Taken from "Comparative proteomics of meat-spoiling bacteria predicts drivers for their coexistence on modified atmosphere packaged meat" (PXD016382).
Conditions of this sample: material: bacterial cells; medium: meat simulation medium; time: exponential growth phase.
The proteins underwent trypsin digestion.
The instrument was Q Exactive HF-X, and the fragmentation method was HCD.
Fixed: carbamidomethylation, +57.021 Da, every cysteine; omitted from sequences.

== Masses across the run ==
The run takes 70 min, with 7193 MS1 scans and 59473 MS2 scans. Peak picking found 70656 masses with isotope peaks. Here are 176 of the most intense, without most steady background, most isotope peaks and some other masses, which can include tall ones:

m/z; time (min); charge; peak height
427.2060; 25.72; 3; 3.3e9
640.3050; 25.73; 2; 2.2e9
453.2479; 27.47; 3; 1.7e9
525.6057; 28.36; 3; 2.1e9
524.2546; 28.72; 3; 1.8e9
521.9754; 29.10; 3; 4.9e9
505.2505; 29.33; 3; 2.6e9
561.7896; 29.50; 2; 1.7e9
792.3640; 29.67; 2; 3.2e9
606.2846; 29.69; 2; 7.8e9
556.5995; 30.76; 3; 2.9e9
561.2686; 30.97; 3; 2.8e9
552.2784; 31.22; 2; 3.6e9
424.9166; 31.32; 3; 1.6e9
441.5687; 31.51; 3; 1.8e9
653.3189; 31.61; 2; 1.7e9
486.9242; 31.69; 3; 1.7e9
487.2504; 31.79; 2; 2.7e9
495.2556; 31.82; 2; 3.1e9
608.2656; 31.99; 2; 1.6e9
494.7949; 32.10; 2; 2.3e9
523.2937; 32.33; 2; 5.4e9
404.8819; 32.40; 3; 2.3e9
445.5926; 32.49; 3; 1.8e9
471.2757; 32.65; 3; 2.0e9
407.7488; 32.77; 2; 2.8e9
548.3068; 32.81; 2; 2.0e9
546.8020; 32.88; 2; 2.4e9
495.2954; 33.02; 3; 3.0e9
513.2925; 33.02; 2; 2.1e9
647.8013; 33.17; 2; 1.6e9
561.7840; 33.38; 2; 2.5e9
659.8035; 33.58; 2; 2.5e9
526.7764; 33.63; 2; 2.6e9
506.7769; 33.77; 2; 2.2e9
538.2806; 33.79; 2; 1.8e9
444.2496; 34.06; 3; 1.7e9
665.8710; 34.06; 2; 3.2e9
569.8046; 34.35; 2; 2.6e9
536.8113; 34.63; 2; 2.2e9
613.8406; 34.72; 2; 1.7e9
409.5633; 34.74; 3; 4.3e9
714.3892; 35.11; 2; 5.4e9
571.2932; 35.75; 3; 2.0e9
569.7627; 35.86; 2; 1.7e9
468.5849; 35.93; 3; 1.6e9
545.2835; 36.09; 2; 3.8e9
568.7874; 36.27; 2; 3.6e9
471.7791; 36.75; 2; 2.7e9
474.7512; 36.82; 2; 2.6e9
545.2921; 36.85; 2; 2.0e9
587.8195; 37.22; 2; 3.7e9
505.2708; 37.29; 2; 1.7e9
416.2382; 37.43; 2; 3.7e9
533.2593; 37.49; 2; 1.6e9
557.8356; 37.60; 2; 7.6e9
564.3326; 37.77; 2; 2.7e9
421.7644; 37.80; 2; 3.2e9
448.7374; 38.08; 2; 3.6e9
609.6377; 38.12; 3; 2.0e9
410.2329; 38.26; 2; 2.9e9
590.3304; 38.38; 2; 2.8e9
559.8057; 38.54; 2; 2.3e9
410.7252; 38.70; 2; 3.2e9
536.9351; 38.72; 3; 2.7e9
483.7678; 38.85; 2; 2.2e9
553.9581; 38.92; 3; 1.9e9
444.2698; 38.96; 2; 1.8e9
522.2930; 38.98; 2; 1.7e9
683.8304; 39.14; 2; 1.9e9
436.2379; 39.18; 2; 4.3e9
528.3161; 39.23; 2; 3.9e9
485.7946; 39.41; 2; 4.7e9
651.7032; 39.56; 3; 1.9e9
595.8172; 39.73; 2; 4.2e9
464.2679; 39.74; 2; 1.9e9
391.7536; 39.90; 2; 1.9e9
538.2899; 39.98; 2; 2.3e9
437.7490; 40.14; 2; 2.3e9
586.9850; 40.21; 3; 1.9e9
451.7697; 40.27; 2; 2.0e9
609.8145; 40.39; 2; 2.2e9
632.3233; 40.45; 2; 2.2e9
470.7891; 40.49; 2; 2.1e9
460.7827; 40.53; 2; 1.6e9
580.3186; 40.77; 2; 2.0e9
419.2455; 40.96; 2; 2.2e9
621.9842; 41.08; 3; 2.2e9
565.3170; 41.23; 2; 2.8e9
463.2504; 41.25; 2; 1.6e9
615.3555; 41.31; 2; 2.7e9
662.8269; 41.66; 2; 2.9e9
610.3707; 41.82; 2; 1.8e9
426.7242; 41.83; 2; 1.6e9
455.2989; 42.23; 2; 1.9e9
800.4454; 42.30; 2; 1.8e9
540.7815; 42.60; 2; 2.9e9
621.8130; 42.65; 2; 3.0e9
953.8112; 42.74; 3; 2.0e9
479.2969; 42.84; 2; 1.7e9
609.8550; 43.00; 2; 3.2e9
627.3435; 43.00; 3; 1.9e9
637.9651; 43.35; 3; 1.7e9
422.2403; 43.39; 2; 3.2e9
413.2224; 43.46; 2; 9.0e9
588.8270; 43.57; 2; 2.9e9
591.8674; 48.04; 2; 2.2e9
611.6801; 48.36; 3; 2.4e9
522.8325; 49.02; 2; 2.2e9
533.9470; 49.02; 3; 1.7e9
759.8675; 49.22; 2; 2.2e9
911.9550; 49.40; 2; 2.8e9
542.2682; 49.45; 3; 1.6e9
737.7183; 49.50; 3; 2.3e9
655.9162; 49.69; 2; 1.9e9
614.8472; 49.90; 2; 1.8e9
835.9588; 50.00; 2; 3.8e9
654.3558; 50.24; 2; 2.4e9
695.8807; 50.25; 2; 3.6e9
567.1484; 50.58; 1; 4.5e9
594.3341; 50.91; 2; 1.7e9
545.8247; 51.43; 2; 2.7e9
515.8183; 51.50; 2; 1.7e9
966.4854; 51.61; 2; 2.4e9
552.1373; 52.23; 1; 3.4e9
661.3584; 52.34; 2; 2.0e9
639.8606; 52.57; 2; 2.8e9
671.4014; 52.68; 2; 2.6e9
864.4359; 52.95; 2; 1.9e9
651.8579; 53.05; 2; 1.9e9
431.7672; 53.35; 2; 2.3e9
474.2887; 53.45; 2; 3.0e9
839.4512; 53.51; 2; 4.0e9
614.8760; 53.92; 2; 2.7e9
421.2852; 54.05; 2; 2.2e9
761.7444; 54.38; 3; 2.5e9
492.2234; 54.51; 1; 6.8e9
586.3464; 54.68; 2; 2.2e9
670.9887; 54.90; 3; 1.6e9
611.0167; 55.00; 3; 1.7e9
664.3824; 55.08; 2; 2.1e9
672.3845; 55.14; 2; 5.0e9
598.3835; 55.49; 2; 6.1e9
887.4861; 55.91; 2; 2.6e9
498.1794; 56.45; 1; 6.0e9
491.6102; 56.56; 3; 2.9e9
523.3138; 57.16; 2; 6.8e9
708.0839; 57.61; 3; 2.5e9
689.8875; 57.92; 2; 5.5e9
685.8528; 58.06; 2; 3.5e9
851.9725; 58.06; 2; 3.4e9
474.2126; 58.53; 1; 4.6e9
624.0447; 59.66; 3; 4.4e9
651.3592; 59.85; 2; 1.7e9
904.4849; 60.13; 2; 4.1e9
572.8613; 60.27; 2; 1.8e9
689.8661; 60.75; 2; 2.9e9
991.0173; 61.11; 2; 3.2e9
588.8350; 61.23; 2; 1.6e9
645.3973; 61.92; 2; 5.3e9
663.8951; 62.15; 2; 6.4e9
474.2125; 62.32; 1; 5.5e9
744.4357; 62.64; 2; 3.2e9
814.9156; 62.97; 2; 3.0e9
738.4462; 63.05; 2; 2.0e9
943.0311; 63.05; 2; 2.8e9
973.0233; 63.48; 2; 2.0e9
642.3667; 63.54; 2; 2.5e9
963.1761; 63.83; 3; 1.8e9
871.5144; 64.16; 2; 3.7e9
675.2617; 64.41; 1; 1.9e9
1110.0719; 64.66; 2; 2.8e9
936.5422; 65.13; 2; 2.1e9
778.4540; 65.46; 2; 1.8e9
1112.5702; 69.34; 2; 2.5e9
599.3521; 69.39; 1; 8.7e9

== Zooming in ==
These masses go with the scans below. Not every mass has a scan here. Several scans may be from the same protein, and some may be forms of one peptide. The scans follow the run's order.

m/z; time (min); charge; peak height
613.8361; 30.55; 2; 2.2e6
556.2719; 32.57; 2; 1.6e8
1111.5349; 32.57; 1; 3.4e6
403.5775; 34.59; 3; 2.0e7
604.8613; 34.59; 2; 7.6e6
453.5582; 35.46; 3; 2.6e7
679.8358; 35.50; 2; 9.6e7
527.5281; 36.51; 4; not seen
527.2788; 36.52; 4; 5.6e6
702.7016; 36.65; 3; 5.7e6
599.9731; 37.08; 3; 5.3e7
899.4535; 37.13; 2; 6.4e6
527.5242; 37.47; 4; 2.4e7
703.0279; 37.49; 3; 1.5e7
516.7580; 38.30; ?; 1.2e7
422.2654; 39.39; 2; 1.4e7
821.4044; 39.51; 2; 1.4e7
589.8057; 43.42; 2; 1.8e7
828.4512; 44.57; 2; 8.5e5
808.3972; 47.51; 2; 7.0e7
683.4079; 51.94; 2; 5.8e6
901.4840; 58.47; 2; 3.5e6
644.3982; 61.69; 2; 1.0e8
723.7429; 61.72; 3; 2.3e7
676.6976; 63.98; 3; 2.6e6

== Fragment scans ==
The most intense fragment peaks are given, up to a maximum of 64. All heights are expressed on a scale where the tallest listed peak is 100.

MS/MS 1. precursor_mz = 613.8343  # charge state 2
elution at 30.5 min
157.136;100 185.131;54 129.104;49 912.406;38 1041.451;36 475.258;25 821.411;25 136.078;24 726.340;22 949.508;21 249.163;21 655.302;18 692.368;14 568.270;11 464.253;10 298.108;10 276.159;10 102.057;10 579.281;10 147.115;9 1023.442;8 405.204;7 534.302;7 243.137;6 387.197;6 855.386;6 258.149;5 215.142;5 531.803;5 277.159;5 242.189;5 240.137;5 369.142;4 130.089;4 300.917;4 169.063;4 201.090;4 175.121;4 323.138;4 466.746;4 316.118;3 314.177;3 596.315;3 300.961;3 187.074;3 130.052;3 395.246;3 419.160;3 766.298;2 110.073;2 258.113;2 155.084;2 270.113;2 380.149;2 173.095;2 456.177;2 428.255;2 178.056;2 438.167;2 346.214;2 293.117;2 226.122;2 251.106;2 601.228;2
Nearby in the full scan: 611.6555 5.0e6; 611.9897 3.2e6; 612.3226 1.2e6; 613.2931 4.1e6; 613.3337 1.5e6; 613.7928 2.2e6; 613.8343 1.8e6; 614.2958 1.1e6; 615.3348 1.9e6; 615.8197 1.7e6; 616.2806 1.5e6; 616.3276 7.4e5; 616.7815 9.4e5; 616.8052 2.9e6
Interpretation: YLKEIDSTTR at M+1
Confidence: 99%
From: Cysteine synthase (CKN69_02745, A0A2R8A4B0)
Peak assignments: 175.121: y1 +R, 464.253: y4 +STT, 579.281: y5 +D, 692.368: y6 +I, 821.411: y7 +E, 949.508: y8 +K, 475.258: y8++, 531.803: y9++ +L, 277.159: b2 +YL, 534.302: b4 +KE, 466.746: b8-H2O++, 249.163: a2, 102.057: imm E, 136.078: imm Y

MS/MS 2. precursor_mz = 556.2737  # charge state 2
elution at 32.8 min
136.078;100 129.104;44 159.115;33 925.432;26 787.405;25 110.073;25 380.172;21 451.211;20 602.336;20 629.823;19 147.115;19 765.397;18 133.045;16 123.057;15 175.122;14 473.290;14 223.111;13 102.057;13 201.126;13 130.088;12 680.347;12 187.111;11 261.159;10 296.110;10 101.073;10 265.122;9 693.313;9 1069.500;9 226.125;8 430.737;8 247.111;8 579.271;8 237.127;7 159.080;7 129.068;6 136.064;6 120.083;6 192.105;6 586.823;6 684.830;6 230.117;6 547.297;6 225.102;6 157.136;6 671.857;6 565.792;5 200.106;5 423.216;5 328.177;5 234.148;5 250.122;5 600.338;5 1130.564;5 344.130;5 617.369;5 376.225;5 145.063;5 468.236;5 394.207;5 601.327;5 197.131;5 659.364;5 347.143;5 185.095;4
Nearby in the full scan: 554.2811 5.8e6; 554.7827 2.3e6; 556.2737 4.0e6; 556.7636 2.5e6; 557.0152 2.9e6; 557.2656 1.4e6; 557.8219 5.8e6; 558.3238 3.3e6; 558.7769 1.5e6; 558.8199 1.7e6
Interpretation: SVCYEGQIR
Confidence: 99%
From: 33 kDa chaperonin (hslO, A0A5F0MN35)
Peak assignments: 175.122: y1 +R, 473.290: y4 +GQI, 602.336: y5 +E, 765.397: y6 +Y, 925.432: y7 +C, 187.111: b2 +SV, 347.143: b3 +C, 159.115: a2, 101.073: imm Q, 102.057: imm E, 133.045: imm C(cam), 136.078: imm Y

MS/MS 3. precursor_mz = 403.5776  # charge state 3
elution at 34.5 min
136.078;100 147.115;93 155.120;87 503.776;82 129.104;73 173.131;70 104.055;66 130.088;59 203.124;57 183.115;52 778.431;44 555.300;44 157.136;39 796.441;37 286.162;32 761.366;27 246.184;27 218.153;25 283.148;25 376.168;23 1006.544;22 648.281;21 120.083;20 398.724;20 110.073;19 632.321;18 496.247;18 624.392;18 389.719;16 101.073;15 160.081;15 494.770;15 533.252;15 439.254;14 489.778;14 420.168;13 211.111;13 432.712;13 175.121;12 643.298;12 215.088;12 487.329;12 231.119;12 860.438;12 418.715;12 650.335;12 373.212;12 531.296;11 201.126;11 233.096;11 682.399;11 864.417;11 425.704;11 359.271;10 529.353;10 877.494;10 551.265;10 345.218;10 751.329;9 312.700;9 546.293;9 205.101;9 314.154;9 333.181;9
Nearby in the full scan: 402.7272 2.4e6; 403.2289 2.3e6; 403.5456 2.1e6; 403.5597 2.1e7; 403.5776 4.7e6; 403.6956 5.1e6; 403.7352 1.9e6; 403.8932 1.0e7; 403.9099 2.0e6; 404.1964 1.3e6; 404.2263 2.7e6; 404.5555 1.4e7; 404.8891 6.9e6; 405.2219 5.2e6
Interpretation: ALGATIVHTPTK
Confidence: 90%
From: Cysteine synthase (CKN69_02745, A0A2R8A4B0)
Peak assignments: 147.115: y1 +K, 345.218: y3 +PT, 682.399: y6 +VHT, 130.088: y1-NH3, 333.181: y6-NH3++, 778.431: y7-NH3, 389.719: y7-NH3++, 157.136: a2, 110.073: imm H

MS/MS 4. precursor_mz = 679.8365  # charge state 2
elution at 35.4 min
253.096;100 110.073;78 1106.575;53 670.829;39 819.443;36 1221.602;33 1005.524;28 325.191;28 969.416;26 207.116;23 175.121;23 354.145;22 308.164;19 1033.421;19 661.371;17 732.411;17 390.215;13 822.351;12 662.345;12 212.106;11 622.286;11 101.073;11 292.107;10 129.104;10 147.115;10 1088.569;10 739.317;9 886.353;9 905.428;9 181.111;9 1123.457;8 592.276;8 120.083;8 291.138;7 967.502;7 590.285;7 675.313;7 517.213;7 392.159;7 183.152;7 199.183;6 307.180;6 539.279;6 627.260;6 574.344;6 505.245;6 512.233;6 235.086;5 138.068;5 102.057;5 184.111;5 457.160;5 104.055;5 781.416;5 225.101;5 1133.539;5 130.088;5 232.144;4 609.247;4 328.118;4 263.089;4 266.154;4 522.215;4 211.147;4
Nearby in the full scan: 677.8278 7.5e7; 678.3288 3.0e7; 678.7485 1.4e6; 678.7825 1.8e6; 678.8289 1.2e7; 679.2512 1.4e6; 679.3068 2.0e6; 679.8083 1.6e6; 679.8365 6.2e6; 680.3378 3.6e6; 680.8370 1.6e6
Interpretation: HDTWSASSAALGR
Confidence: 99%
From: 33 kDa chaperonin (hslO, A0A5F0MN35)
Peak assignments: 175.121: y1 +R, 232.144: y2 +G, 574.344: y6, 661.371: y7 +S, 732.411: y8 +A, 819.443: y9 +S, 1005.524: y10 +W, 1106.575: y11 +T, 1221.602: y12 +D, 253.096: b2 +HD, 354.145: b3 +T, 627.260: b5 +WS, 1088.569: y11-H2O, 235.086: b2-H2O, 522.215: b4-H2O, 609.247: b5-H2O, 225.101: a2, 670.829: prec-H2O++, 110.073: imm H

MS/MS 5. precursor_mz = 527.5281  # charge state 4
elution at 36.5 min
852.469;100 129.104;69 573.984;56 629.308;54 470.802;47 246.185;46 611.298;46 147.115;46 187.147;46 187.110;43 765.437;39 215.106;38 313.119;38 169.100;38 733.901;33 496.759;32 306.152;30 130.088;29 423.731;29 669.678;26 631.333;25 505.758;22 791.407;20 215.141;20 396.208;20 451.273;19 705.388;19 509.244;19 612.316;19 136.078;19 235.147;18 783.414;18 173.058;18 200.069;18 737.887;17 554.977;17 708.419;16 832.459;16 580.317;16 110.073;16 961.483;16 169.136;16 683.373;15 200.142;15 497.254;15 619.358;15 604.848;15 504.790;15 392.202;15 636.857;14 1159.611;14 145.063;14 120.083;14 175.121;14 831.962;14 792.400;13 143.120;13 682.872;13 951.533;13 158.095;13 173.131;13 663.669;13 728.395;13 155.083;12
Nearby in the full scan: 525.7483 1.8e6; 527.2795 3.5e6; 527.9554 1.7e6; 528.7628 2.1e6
Interpretation: VDGDGPVGHIVVDSNGRGEVK at M+1
Confidence: 99%
From: 33 kDa chaperonin (hslO, A0A5F0MN35)
Peak assignments: 147.115: y1 +K, 246.185: y2 +V, 423.731: y8++, 961.483: y9 +D, 580.317: y11++ +VV, 636.857: y12++ +I, 705.388: y13++ +H, 733.901: y14++ +G, 831.962: y16++ +PV, 554.977: y16+++, 573.984: y17+++ +G, 631.333: y19+++ +GD, 669.678: y20+++ +D, 215.106: b2 +VD, 129.104: y1-H2O, 130.088: y1-NH3, 187.110: a2, 110.073: imm H, 832.459: y16++ isotope

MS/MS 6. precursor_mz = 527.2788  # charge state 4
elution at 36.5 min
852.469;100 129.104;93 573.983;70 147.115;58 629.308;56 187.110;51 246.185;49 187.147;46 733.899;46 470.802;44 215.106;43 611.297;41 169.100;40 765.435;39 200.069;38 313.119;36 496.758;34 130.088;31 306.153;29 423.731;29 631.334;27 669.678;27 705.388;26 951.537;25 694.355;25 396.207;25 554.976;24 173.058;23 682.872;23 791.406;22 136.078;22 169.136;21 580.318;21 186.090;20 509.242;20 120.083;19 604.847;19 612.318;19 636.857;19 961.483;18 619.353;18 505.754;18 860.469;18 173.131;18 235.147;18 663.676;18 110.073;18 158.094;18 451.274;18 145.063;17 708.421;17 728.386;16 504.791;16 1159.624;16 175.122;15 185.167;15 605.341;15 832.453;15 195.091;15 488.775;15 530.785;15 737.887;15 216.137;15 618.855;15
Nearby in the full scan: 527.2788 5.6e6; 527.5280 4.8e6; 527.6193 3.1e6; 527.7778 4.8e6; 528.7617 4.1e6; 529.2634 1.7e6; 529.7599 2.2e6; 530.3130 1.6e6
Interpretation: VDGDGPVGHIVVDSNGRGEVK
Confidence: 99%
From: 33 kDa chaperonin (hslO, A0A5F0MN35)
Peak assignments: 147.115: y1 +K, 246.185: y2 +V, 423.731: y8++, 961.483: y9 +D, 530.785: y10++ +V, 1159.624: y11 +V, 580.318: y11++, 636.857: y12++ +I, 705.388: y13++ +H, 733.899: y14++ +G, 554.976: y16+++ +PV, 860.469: y17++ +G, 573.983: y17+++, 631.334: y19+++ +GD, 669.678: y20+++ +D, 215.106: b2 +VD, 129.104: y1-H2O, 130.088: y1-NH3, 187.110: a2, 110.073: imm H
Likely also present: RADGQTVSGGSILYR, 3+, precursor 527.28. Ions: 175.122: y1, 451.274: y3, 629.308: b6, 765.435: y7, 852.469: y8, 951.537: y9

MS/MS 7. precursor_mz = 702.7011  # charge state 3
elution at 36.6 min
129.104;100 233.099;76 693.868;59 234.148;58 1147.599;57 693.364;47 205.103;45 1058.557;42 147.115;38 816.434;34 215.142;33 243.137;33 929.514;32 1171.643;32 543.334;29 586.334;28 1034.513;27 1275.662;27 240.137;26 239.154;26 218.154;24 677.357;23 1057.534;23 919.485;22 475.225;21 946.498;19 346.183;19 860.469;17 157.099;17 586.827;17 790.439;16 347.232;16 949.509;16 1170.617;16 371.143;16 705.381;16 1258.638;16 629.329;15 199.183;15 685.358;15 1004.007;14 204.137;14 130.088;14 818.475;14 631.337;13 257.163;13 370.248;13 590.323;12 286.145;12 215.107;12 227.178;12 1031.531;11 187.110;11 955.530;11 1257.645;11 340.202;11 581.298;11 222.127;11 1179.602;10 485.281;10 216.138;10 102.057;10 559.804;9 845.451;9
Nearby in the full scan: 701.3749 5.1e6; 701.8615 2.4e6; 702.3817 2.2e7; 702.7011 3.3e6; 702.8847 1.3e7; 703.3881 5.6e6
Same neutral mass as scan 6, in a different charge state and at about the same time. Recurring here: scan 6's b2, y1, y13++, y17++ and y19+++.
Interpretation: VDGDGPVGHIVVDSNGRGEVK
Confidence: 90%
From: 33 kDa chaperonin (hslO, A0A5F0MN35)
Peak assignments: 147.115: y1 +K, 705.381: y13++, 860.469: y17++, 946.498: y19++ +GD, 631.337: y19+++, 1004.007: y20++ +D, 215.107: b2 +VD, 129.104: y1-H2O, 130.088: y1-NH3, 187.110: a2, 102.057: imm E
Likely also present: KQLDELSNEISK, 2+, precursor 702.38. Ions: 234.148: y2, 257.163: b2, 347.232: y3, 370.248: b3, 485.281: b4, 590.323: y5, 677.357: y6, 790.439: y7, 919.485: y8, 1034.513: y9, 1057.534: b9, 1147.599: y10, 1170.617: b10, 1257.645: b11, 1275.662: y11

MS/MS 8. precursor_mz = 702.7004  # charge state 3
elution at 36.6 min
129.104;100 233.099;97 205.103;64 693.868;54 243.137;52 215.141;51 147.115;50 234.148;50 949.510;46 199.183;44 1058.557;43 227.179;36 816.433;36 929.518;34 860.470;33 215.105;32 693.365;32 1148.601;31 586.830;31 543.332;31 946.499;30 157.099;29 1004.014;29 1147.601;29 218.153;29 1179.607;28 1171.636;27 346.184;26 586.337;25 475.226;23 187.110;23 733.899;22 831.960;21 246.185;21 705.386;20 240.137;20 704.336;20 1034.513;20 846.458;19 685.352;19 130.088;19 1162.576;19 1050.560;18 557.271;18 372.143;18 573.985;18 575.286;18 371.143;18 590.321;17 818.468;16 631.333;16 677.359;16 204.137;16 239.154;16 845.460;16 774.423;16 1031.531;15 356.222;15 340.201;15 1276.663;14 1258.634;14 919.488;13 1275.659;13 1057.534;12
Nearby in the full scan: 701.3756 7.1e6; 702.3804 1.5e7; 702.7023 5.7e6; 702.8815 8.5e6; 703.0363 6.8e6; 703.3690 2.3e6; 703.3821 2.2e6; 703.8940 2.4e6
The same precursor as scan 7 and at about the same time. The peaks in common include that scan's b2, y1, y13++, y17++, y19++, y19+++ and y20++.
Interpretation: VDGDGPVGHIVVDSNGRGEVK
Confidence: 90%
From: 33 kDa chaperonin (hslO, A0A5F0MN35)
Peak assignments: 147.115: y1 +K, 246.185: y2 +V, 846.458: y8, 705.386: y13++, 733.899: y14++ +G, 831.960: y16++ +PV, 860.470: y17++ +G, 946.499: y19++ +GD, 631.333: y19+++, 1004.014: y20++ +D, 215.105: b2 +VD, 129.104: y1-H2O, 130.088: y1-NH3, 774.423: y15-H2O++, 187.110: a2
Likely also present: TMIELDGTPNKGK, 2+, precursor 702.37. Ions: 204.137: y2, 233.099: b2, 346.184: b3, 475.226: b4, 543.332: y5, 816.433: y8, 929.518: y9, 1058.557: y10

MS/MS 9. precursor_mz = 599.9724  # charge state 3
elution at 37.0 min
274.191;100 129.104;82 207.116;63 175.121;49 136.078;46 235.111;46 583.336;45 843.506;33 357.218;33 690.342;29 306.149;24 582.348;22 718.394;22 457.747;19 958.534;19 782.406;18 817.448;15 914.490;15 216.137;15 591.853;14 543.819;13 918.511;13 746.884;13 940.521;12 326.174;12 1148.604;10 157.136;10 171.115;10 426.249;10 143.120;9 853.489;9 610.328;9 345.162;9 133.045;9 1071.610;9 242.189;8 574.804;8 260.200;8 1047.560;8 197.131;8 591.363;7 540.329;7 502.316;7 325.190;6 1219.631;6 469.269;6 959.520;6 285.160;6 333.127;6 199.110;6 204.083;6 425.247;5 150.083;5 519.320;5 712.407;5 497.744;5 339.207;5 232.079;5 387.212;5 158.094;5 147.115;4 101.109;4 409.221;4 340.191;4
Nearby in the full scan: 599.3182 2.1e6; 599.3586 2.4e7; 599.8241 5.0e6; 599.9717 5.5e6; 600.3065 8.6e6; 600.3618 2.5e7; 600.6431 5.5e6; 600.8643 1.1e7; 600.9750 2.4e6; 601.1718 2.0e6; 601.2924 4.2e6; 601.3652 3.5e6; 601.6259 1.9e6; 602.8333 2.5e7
Interpretation: AYALCATETVSEAQKR
Confidence: 99%
From: 33 kDa chaperonin (hslO, A0A5F0MN35)
Peak assignments: 175.121: y1 +R, 502.316: y4 +AQK, 718.394: y6 +SE, 918.511: y8 +TV, 1047.560: y9 +E, 1148.604: y10 +T, 574.804: y10++, 1219.631: y11 +A, 610.328: y11++, 690.342: y12++ +C, 746.884: y13++ +L, 782.406: y14++ +A, 235.111: b2 +AY, 306.149: b3 +A, 158.094: y1-NH3, 207.116: a2, 333.127: internal CAT, 345.162: internal ALC, 101.109: imm K, 133.045: imm C(cam), 136.078: imm Y

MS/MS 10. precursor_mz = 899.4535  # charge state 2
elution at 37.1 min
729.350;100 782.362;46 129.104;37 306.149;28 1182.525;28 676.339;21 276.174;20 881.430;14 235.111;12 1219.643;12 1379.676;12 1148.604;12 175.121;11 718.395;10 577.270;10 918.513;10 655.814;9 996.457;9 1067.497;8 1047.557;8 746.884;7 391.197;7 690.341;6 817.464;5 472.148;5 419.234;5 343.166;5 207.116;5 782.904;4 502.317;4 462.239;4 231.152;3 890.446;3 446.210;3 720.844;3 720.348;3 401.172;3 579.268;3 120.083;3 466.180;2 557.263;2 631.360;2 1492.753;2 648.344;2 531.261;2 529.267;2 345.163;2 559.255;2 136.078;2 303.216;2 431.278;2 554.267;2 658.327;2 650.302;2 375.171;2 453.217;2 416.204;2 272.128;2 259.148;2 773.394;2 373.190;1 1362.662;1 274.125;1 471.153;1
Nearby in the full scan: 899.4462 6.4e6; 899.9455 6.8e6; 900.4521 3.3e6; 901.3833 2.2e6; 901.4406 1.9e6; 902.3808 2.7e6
The same neutral mass as scan 9, in a different charge state and at about the same time. The peaks in common include scan 9's y4, y6, y8, y9, y10, y11, y12++ and y13++.
Interpretation: AYALCATETVSEAQKR
Confidence: 99%
From: 33 kDa chaperonin (hslO, A0A5F0MN35)
Peak assignments: 175.121: y1 +R, 303.216: y2 +K, 431.278: y3 +Q, 502.317: y4 +A, 631.360: y5 +E, 718.395: y6 +S, 817.464: y7 +V, 918.513: y8 +T, 1047.557: y9 +E, 1148.604: y10 +T, 1219.643: y11 +A, 1379.676: y12 +C, 690.341: y12++, 1492.753: y13 +L, 746.884: y13++, 235.111: b2 +AY, 306.149: b3 +A, 419.234: b4 +L, 579.268: b5 +C, 650.302: b6 +A, 773.394: y14-H2O++, 207.116: a2, 890.446: prec-H2O++, 345.163: internal ALC, 416.204: internal ALCA, 446.210: internal LCAT, 136.078: imm Y

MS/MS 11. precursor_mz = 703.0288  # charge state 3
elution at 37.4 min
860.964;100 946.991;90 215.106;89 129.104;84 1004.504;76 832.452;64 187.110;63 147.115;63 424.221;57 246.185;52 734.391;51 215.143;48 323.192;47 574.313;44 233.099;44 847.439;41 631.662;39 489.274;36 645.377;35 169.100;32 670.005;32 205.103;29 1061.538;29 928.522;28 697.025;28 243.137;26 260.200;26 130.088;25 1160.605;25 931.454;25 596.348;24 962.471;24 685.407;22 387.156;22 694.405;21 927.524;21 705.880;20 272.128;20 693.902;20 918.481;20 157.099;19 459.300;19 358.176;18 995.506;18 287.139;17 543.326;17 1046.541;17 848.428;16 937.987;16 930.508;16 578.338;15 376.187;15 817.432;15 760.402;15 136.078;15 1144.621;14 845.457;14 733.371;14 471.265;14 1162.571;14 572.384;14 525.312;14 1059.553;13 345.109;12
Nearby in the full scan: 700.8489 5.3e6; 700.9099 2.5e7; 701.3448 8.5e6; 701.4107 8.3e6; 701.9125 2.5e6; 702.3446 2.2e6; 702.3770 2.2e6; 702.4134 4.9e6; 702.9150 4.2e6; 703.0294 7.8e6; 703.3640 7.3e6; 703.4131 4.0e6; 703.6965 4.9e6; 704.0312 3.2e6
Relative to scan 6, this peptide measures about 0.98 Da heavier. The peaks in common include that scan's b2, y1 and y2. Moved by the same mass, divided by the ion's charge: that scan's y8++ to 424.221, y9 to 962.471, y11 to 1160.605, y13++ to 705.880, y14++ to 734.391.
Interpretation: VDGDGPVGHIVVDSN(deam)GRGEVK
Confidence: 99%
From: 33 kDa chaperonin (hslO, A0A5F0MN35)
Peak assignments: 147.115: y1 +K, 246.185: y2 +V, 645.377: y6, 323.192: y6++, 760.402: y7 +N(deam), 847.439: y8 +S, 424.221: y8++, 962.471: y9 +D, 1061.538: y10 +V, 1160.605: y11 +V, 705.880: y13++ +HI, 734.391: y14++ +G, 832.452: y16++ +PV, 860.964: y17++ +G, 918.481: y18++ +D, 946.991: y19++ +G, 631.662: y19+++, 1004.504: y20++ +D, 670.005: y20+++, 215.106: b2 +VD, 272.128: b3 +G, 387.156: b4 +D, 1046.541: b11, 931.454: b19++, 129.104: y1-H2O, 130.088: y1-NH3, 937.987: y19-H2O++, 995.506: y20-H2O++, 187.110: a2, 697.025: prec-H2O+++, 157.099: internal VG, 345.109: internal DGDG

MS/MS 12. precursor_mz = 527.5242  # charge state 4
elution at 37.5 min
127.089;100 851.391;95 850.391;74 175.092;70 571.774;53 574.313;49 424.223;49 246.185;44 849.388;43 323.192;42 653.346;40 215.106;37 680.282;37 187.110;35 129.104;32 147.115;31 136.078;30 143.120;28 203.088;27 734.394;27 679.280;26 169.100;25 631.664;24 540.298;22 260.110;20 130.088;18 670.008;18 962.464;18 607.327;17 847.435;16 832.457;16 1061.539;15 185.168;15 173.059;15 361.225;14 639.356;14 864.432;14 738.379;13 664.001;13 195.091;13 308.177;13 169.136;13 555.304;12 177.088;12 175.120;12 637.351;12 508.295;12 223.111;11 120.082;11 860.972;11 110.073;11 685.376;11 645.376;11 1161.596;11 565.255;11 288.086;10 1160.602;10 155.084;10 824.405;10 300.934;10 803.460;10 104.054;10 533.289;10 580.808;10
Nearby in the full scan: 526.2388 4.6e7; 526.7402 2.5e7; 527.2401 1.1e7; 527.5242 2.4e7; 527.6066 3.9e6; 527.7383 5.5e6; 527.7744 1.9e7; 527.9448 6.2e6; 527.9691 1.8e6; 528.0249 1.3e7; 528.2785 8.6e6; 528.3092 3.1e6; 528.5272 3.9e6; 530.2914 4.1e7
Same neutral mass as scan 11, in a different charge state and at about the same time. Recurring here: that scan's y9, y10, y11, y14++, y16++, y17++, y19+++ and y20+++.
Interpretation: VDGDGPVGHIVVDSN(deam)GRGEVK
Confidence: 98%
From: 33 kDa chaperonin (hslO, A0A5F0MN35)
Peak assignments: 147.115: y1 +K, 246.185: y2 +V, 645.376: y6, 323.192: y6++, 847.435: y8 +SN(deam), 424.223: y8++, 962.464: y9 +D, 1061.539: y10 +V, 1160.602: y11 +V, 580.808: y11++, 637.351: y12++ +I, 734.394: y14++ +GH, 832.457: y16++ +PV, 555.304: y16+++, 860.972: y17++ +G, 574.313: y17+++, 631.664: y19+++ +GD, 670.008: y20+++ +D, 215.106: b2 +VD, 129.104: y1-H2O, 130.088: y1-NH3, 187.110: a2, 288.086: internal DGD, 308.177: internal GHI, 110.073: imm H, 1161.596: y11 isotope

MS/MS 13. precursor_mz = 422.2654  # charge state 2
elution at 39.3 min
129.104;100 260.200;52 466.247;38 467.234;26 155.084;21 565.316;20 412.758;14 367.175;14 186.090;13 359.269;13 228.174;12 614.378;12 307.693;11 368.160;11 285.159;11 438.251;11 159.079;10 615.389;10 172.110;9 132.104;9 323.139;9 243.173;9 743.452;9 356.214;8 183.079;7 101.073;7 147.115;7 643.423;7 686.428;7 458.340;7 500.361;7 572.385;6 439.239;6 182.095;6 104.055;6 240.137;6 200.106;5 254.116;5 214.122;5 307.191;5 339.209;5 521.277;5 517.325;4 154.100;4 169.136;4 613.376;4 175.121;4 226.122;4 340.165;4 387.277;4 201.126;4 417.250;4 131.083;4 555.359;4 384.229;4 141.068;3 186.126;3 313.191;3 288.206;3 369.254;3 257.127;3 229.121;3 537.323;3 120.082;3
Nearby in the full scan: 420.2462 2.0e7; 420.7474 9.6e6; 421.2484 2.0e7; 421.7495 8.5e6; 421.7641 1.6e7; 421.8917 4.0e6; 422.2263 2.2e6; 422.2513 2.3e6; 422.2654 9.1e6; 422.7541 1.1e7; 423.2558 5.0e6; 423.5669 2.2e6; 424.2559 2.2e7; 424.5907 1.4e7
Interpretation: unidentified

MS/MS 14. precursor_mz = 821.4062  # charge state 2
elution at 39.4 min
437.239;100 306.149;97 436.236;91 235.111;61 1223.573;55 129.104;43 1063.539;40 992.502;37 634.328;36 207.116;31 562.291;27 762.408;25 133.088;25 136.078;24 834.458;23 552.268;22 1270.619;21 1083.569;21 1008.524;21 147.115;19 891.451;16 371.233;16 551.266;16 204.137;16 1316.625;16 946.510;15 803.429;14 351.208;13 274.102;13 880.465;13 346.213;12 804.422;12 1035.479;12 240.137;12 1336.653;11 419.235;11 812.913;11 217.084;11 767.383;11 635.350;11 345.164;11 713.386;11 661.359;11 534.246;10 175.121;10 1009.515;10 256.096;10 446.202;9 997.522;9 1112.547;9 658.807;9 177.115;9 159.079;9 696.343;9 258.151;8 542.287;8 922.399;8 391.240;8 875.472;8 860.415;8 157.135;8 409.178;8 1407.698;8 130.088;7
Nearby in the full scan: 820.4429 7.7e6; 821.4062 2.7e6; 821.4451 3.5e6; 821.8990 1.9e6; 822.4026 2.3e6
Relative to scan 10, this peptide measures about 156.09 Da lighter. Recurring here: that scan's b2, b3 and b4. Shifted by that mass: scan 10's y6 to 562.291 (y5 here), y7 to 661.359 (y6 here), y8 to 762.408 (y7 here), y9 to 891.451 (y8 here), y10 to 992.502 (y9 here).
Interpretation: AYALCATETVSEAQK
Confidence: 99%
From: 33 kDa chaperonin (hslO, A0A5F0MN35)
Peak assignments: 147.115: y1 +K, 346.213: y3 +AQ, 562.291: y5 +SE, 661.359: y6 +V, 762.408: y7 +T, 891.451: y8 +E, 992.502: y9 +T, 1063.539: y10 +A, 1223.573: y11 +C, 1336.653: y12 +L, 1407.698: y13 +A, 235.111: b2 +AY, 306.149: b3 +A, 419.235: b4 +L, 129.104: y1-H2O, 130.088: y1-NH3, 258.151: y2-NH3, 207.116: a2, 391.240: a4, 345.164: internal ALC, 136.078: imm Y
Likely also present: SETQLHALQPNFEK, 2+, precursor 821.43. Ions: 217.084: b2, 634.328: y5, 696.343: b6, 767.383: b7, 875.472: y7, 880.465: b8, 946.510: y8, 1008.524: b9, 1083.569: y9

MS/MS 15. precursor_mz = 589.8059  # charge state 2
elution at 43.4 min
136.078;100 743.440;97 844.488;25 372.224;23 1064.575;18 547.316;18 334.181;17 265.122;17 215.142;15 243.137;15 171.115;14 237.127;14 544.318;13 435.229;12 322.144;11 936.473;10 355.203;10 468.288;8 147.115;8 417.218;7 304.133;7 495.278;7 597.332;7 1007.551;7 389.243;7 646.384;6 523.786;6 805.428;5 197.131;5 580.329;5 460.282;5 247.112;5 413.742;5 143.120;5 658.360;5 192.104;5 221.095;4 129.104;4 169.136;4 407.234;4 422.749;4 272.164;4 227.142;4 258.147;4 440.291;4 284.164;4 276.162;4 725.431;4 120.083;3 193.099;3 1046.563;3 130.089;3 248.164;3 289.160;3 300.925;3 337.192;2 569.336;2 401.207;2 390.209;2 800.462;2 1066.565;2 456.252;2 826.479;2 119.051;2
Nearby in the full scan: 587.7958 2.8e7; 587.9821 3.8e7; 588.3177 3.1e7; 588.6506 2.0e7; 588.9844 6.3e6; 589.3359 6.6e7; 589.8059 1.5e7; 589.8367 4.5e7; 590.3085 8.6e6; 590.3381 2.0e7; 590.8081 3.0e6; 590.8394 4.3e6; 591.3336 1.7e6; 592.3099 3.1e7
Interpretation: LEMFNPGGSVK
Confidence: 99%
From: Cysteine synthase (CKN69_02745, A0A2R8A4B0)
Peak assignments: 147.115: y1 +K, 544.318: y6, 658.360: y7 +N, 805.428: y8 +F, 936.473: y9 +M, 243.137: b2 +LE, 129.104: y1-H2O, 130.089: y1-NH3, 215.142: a2, 120.083: imm F
Likely also present: LGYTPVSALEK, 2+, precursor 589.33. Ions: 171.115: b2, 334.181: b3, 389.243: y3, 435.229: b4, 460.282: y4, 547.316: y5, 646.384: y6, 743.440: y7, 844.488: y8, 1007.551: y9, 1064.575: y10

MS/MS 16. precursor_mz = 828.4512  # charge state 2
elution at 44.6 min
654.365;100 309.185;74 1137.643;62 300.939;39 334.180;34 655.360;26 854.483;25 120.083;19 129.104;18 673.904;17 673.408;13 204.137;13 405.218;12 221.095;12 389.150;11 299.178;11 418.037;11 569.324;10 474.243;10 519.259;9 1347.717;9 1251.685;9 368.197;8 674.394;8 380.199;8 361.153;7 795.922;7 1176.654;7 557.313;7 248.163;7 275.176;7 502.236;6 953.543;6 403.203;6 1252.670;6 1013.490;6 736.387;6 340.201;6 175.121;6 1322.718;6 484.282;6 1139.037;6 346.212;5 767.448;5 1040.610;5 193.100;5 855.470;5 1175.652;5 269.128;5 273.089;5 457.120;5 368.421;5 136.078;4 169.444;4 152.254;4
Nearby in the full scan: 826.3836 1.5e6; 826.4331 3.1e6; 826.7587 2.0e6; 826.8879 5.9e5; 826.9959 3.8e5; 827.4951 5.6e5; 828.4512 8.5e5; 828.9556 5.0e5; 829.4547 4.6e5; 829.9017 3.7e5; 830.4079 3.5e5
Interpretation: GYIANPSVSLPPNAAGK
Confidence: 99%
From: 33 kDa chaperonin (hslO, A0A5F0MN35)
Peak assignments: 204.137: y2 +GK, 275.176: y3 +A, 346.212: y4 +A, 557.313: y6 +PN, 654.365: y7 +P, 767.448: y8 +L, 854.483: y9 +S, 953.543: y10 +V, 1137.643: y12 +PS, 569.324: y12++, 1251.685: y13 +N, 1322.718: y14 +A, 221.095: b2 +GY, 334.180: b3 +I, 405.218: b4 +A, 519.259: b5 +N, 129.104: y1-H2O, 502.236: b5-NH3, 193.100: a2, 380.199: internal PPNA, 484.282: internal PSVSL, 136.078: imm Y

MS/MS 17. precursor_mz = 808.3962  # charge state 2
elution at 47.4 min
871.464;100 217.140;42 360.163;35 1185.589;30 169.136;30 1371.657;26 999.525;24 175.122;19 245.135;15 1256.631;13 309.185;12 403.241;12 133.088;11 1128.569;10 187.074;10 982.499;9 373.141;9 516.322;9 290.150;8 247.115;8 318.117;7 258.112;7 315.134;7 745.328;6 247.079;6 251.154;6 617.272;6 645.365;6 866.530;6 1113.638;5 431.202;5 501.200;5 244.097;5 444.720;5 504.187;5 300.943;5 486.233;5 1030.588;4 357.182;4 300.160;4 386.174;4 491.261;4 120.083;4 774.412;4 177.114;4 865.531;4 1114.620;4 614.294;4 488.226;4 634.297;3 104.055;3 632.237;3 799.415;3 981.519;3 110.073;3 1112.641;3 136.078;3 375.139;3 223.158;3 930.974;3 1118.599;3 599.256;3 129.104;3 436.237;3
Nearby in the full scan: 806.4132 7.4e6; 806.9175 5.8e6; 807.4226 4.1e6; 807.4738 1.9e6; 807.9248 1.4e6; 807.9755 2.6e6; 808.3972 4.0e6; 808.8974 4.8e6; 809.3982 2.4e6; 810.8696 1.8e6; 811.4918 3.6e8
Interpretation: LMDAGEQPEEILDR
Confidence: 99%
From: 33 kDa chaperonin (hslO, A0A5F0MN35)
Peak assignments: 175.122: y1 +R, 290.150: y2 +D, 516.322: y4 +IL, 645.365: y5 +E, 774.412: y6 +E, 871.464: y7 +P, 436.237: y7++, 999.525: y8 +Q, 1128.569: y9 +E, 1185.589: y10 +G, 1256.631: y11 +A, 1371.657: y12 +D, 245.135: b2 +LM, 360.163: b3 +D, 431.202: b4 +A, 488.226: b5 +G, 617.272: b6 +E, 745.328: b7 +Q, 981.519: y8-H2O, 982.499: y8-NH3, 491.261: y8-H2O++, 599.256: b6-H2O, 217.140: a2, 187.074: internal DA, 244.097: internal DAG, 247.079: internal MD, 258.112: internal EQ, 315.134: internal GEQ, 318.117: internal MDA, 373.141: internal DAGE, 375.139: internal MDAG, 386.174: internal AGEQ, 104.055: imm M

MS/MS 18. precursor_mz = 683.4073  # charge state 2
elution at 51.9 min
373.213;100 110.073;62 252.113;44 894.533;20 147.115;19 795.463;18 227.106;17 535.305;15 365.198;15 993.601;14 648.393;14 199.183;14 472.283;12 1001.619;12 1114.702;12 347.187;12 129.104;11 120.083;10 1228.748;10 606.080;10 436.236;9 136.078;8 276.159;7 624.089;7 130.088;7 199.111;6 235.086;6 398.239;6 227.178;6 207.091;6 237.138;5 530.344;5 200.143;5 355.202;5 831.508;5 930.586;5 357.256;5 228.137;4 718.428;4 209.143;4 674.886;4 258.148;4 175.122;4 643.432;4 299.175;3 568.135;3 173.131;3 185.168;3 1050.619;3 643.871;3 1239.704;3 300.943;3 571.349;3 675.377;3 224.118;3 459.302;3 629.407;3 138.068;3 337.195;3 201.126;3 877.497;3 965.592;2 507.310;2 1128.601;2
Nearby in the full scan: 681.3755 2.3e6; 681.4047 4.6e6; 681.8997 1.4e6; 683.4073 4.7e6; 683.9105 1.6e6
Interpretation: HNIAVLFVVPEK
Confidence: 99%
From: Cysteine synthase (CKN69_02745, A0A2R8A4B0)
Peak assignments: 147.115: y1 +K, 276.159: y2 +E, 373.213: y3 +P, 472.283: y4 +V, 571.349: y5 +V, 718.428: y6 +F, 831.508: y7 +L, 930.586: y8 +V, 1001.619: y9 +A, 1114.702: y10 +I, 1228.748: y11 +N, 252.113: b2 +HN, 365.198: b3 +I, 436.236: b4 +A, 535.305: b5 +V, 648.393: b6 +L, 795.463: b7 +F, 894.533: b8 +V, 993.601: b9 +V, 129.104: y1-H2O, 130.088: y1-NH3, 258.148: y2-H2O, 355.202: y3-H2O, 235.086: b2-NH3, 347.187: b3-H2O, 877.497: b8-NH3, 224.118: a2, 507.310: a5, 199.111: internal PE-CO, 200.143: internal NI-CO, 227.106: internal PE, 228.137: internal NI, 299.175: internal NIA, 459.302: internal VLFV, 110.073: imm H, 120.083: imm F

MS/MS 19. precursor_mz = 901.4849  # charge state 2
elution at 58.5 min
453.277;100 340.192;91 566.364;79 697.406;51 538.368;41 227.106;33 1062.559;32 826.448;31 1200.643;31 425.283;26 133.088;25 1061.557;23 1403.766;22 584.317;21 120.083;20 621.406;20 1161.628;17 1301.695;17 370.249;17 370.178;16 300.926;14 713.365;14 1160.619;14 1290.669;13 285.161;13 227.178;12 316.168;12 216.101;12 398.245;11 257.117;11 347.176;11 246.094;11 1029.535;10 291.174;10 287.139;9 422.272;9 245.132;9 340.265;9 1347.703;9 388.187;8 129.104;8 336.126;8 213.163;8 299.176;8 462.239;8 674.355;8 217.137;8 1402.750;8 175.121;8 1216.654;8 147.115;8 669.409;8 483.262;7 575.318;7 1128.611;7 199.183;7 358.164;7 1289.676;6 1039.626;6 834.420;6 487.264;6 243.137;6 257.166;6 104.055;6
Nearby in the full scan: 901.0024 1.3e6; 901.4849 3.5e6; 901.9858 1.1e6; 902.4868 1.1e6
Interpretation: TNATITPENVMEIIQK
Confidence: 90%
From: Galactose-1-phosphate uridylyltransferase (galT, A0A5F0MFE4)
Peak assignments: 147.115: y1 +K, 1200.643: y10, 1301.695: y11 +T, 216.101: b2 +TN, 287.139: b3 +A, 388.187: b4 +T, 129.104: y1-H2O, 257.166: y2-H2O, 370.249: y3-H2O, 370.178: b4-H2O, 483.262: b5-H2O, 584.317: b6-H2O, 104.055: imm M

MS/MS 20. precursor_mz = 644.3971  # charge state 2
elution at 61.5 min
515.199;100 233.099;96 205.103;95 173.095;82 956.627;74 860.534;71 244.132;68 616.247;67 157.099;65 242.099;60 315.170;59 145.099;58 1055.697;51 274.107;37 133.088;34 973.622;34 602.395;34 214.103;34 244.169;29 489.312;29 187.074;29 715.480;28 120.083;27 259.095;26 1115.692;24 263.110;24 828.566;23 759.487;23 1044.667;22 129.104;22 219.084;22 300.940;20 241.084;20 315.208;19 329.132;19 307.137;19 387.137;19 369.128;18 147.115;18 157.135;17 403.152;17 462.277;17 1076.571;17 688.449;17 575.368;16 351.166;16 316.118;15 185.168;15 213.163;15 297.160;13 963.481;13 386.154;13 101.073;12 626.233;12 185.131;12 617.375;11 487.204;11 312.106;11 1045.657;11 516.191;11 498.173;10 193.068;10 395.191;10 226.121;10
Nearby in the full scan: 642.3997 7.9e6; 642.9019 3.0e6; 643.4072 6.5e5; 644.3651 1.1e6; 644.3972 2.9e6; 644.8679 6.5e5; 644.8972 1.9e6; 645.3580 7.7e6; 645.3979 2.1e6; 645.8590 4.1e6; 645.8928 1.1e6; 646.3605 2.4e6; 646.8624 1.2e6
Interpretation: TMVGALLLGATLK
Confidence: 99%
From: 33 kDa chaperonin (hslO, A0A5F0MN35)
Peak assignments: 147.115: y1 +K, 489.312: y5, 602.395: y6 +L, 715.480: y7 +L, 828.566: y8 +L, 956.627: y10 +GA, 1055.697: y11 +V, 233.099: b2 +TM, 129.104: y1-H2O, 205.103: a2

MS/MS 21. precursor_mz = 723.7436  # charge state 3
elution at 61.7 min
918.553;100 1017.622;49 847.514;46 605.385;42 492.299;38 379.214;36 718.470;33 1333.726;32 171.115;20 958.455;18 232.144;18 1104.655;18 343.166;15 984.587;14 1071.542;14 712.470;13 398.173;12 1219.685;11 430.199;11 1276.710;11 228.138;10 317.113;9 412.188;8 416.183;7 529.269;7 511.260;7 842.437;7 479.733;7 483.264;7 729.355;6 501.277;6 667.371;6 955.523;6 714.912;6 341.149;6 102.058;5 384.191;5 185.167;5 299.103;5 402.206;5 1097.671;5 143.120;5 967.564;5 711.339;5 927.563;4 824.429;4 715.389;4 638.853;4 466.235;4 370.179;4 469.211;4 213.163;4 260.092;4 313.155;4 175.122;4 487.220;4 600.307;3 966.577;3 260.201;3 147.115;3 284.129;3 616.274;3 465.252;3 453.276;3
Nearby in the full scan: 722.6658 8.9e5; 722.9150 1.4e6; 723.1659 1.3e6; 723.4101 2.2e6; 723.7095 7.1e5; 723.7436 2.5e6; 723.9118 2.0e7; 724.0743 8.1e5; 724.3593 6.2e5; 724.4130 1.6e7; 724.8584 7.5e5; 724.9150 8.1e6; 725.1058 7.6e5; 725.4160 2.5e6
Interpretation: MLFHSVNELIGNTPLLEIK at M+1
Confidence: 90%
From: Cysteine synthase (CKN69_02745, A0A2R8A4B0)
Peak assignments: 147.115: y1 +K, 260.201: y2 +I, 712.470: y6, 927.563: y8 +NT, 984.587: y9 +G, 1097.671: y10 +I, 529.269: b4, 958.455: b8, 479.733: b8++, 1071.542: b9 +L, 966.577: y9-H2O, 967.564: y9-NH3, 511.260: b4-H2O, 102.058: imm E

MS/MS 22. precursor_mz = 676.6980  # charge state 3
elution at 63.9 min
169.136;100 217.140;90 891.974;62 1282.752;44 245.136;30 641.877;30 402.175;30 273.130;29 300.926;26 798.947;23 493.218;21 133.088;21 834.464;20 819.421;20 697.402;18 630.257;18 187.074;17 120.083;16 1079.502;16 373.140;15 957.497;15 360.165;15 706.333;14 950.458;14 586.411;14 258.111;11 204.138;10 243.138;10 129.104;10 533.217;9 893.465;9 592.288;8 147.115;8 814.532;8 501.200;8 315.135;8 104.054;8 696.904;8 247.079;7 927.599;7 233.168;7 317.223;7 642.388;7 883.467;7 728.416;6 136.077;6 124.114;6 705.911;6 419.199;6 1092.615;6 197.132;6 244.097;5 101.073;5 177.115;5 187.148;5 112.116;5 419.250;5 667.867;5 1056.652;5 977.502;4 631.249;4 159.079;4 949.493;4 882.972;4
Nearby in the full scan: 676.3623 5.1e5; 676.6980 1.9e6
Interpretation: LMDAGEQPEEILDRLLGK at M+1
Confidence: 99%
From: 33 kDa chaperonin (hslO, A0A5F0MN35)
Peak assignments: 147.115: y1 +K, 204.138: y2 +G, 317.223: y3 +L, 586.411: y5 +RL, 814.532: y7 +LD, 1056.652: y9 +EI, 1282.752: y11 +PE, 641.877: y11++, 705.911: y12++ +Q, 798.947: y14++ +GE, 834.464: y15++ +A, 891.974: y16++ +D, 957.497: y17++ +M, 245.136: b2 +LM, 360.165: b3 +D, 129.104: y1-H2O, 696.904: y12-H2O++, 697.402: y12-NH3++, 882.972: y16-H2O++, 883.467: y16-NH3++, 217.140: a2, 159.079: internal DA-CO, 187.074: internal DA, 243.138: internal EI, 244.097: internal DAG, 247.079: internal MD, 258.111: internal EQ, 315.135: internal GEQ, 373.140: internal DAGE, 101.073: imm Q, 104.054: imm M

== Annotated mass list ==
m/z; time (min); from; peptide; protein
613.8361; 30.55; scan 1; YLKEIDSTTR at M+1; Cysteine synthase (A0A2R8A4B0)
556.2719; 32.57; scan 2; SVCYEGQIR; hslO
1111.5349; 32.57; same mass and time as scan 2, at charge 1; SVCYEGQIR; hslO
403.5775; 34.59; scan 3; ALGATIVHTPTK; Cysteine synthase (A0A2R8A4B0)
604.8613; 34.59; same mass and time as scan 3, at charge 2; ALGATIVHTPTK; Cysteine synthase (A0A2R8A4B0)
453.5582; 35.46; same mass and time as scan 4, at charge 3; HDTWSASSAALGR; hslO
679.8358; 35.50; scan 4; HDTWSASSAALGR; hslO
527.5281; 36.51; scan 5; VDGDGPVGHIVVDSNGRGEVK at M+1; hslO
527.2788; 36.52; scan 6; VDGDGPVGHIVVDSNGRGEVK; hslO
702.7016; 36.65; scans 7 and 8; VDGDGPVGHIVVDSNGRGEVK; hslO
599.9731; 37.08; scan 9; AYALCATETVSEAQKR; hslO
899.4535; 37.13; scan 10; AYALCATETVSEAQKR; hslO
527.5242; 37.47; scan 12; VDGDGPVGHIVVDSN(deam)GRGEVK; hslO
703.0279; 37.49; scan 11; VDGDGPVGHIVVDSN(deam)GRGEVK; hslO
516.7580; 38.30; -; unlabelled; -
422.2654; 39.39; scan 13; unlabelled; -
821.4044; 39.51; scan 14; AYALCATETVSEAQK; hslO
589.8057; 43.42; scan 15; LEMFNPGGSVK; Cysteine synthase (A0A2R8A4B0)
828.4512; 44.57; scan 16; GYIANPSVSLPPNAAGK; hslO
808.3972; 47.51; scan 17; LMDAGEQPEEILDR; hslO
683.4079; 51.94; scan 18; HNIAVLFVVPEK; Cysteine synthase (A0A2R8A4B0)
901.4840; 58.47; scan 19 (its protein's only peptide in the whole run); TNATITPENVMEIIQK; galT (rests on one peptide)
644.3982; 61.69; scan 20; TMVGALLLGATLK; hslO
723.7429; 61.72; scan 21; MLFHSVNELIGNTPLLEIK at M+1; Cysteine synthase (A0A2R8A4B0)
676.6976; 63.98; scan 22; LMDAGEQPEEILDRLLGK at M+1; hslO

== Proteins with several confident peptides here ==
- Scans 1, 3, 15, 18 and 21: 5 peptides of Cysteine synthase (CKN69_02745, A0A2R8A4B0). These scans cover residues 1-19, 33-43, 85-96, 107-118 and 189-198 of its 304 residues.
- Scans 2, 4, 5, 6, 7, 8, 9, 10, 11, 12, 14, 16, 17, 20 and 22: 9 peptides of 33 kDa chaperonin (hslO, A0A5F0MN35). These scans cover residues 8-58, 67-104 and 205-222 of its 294 residues.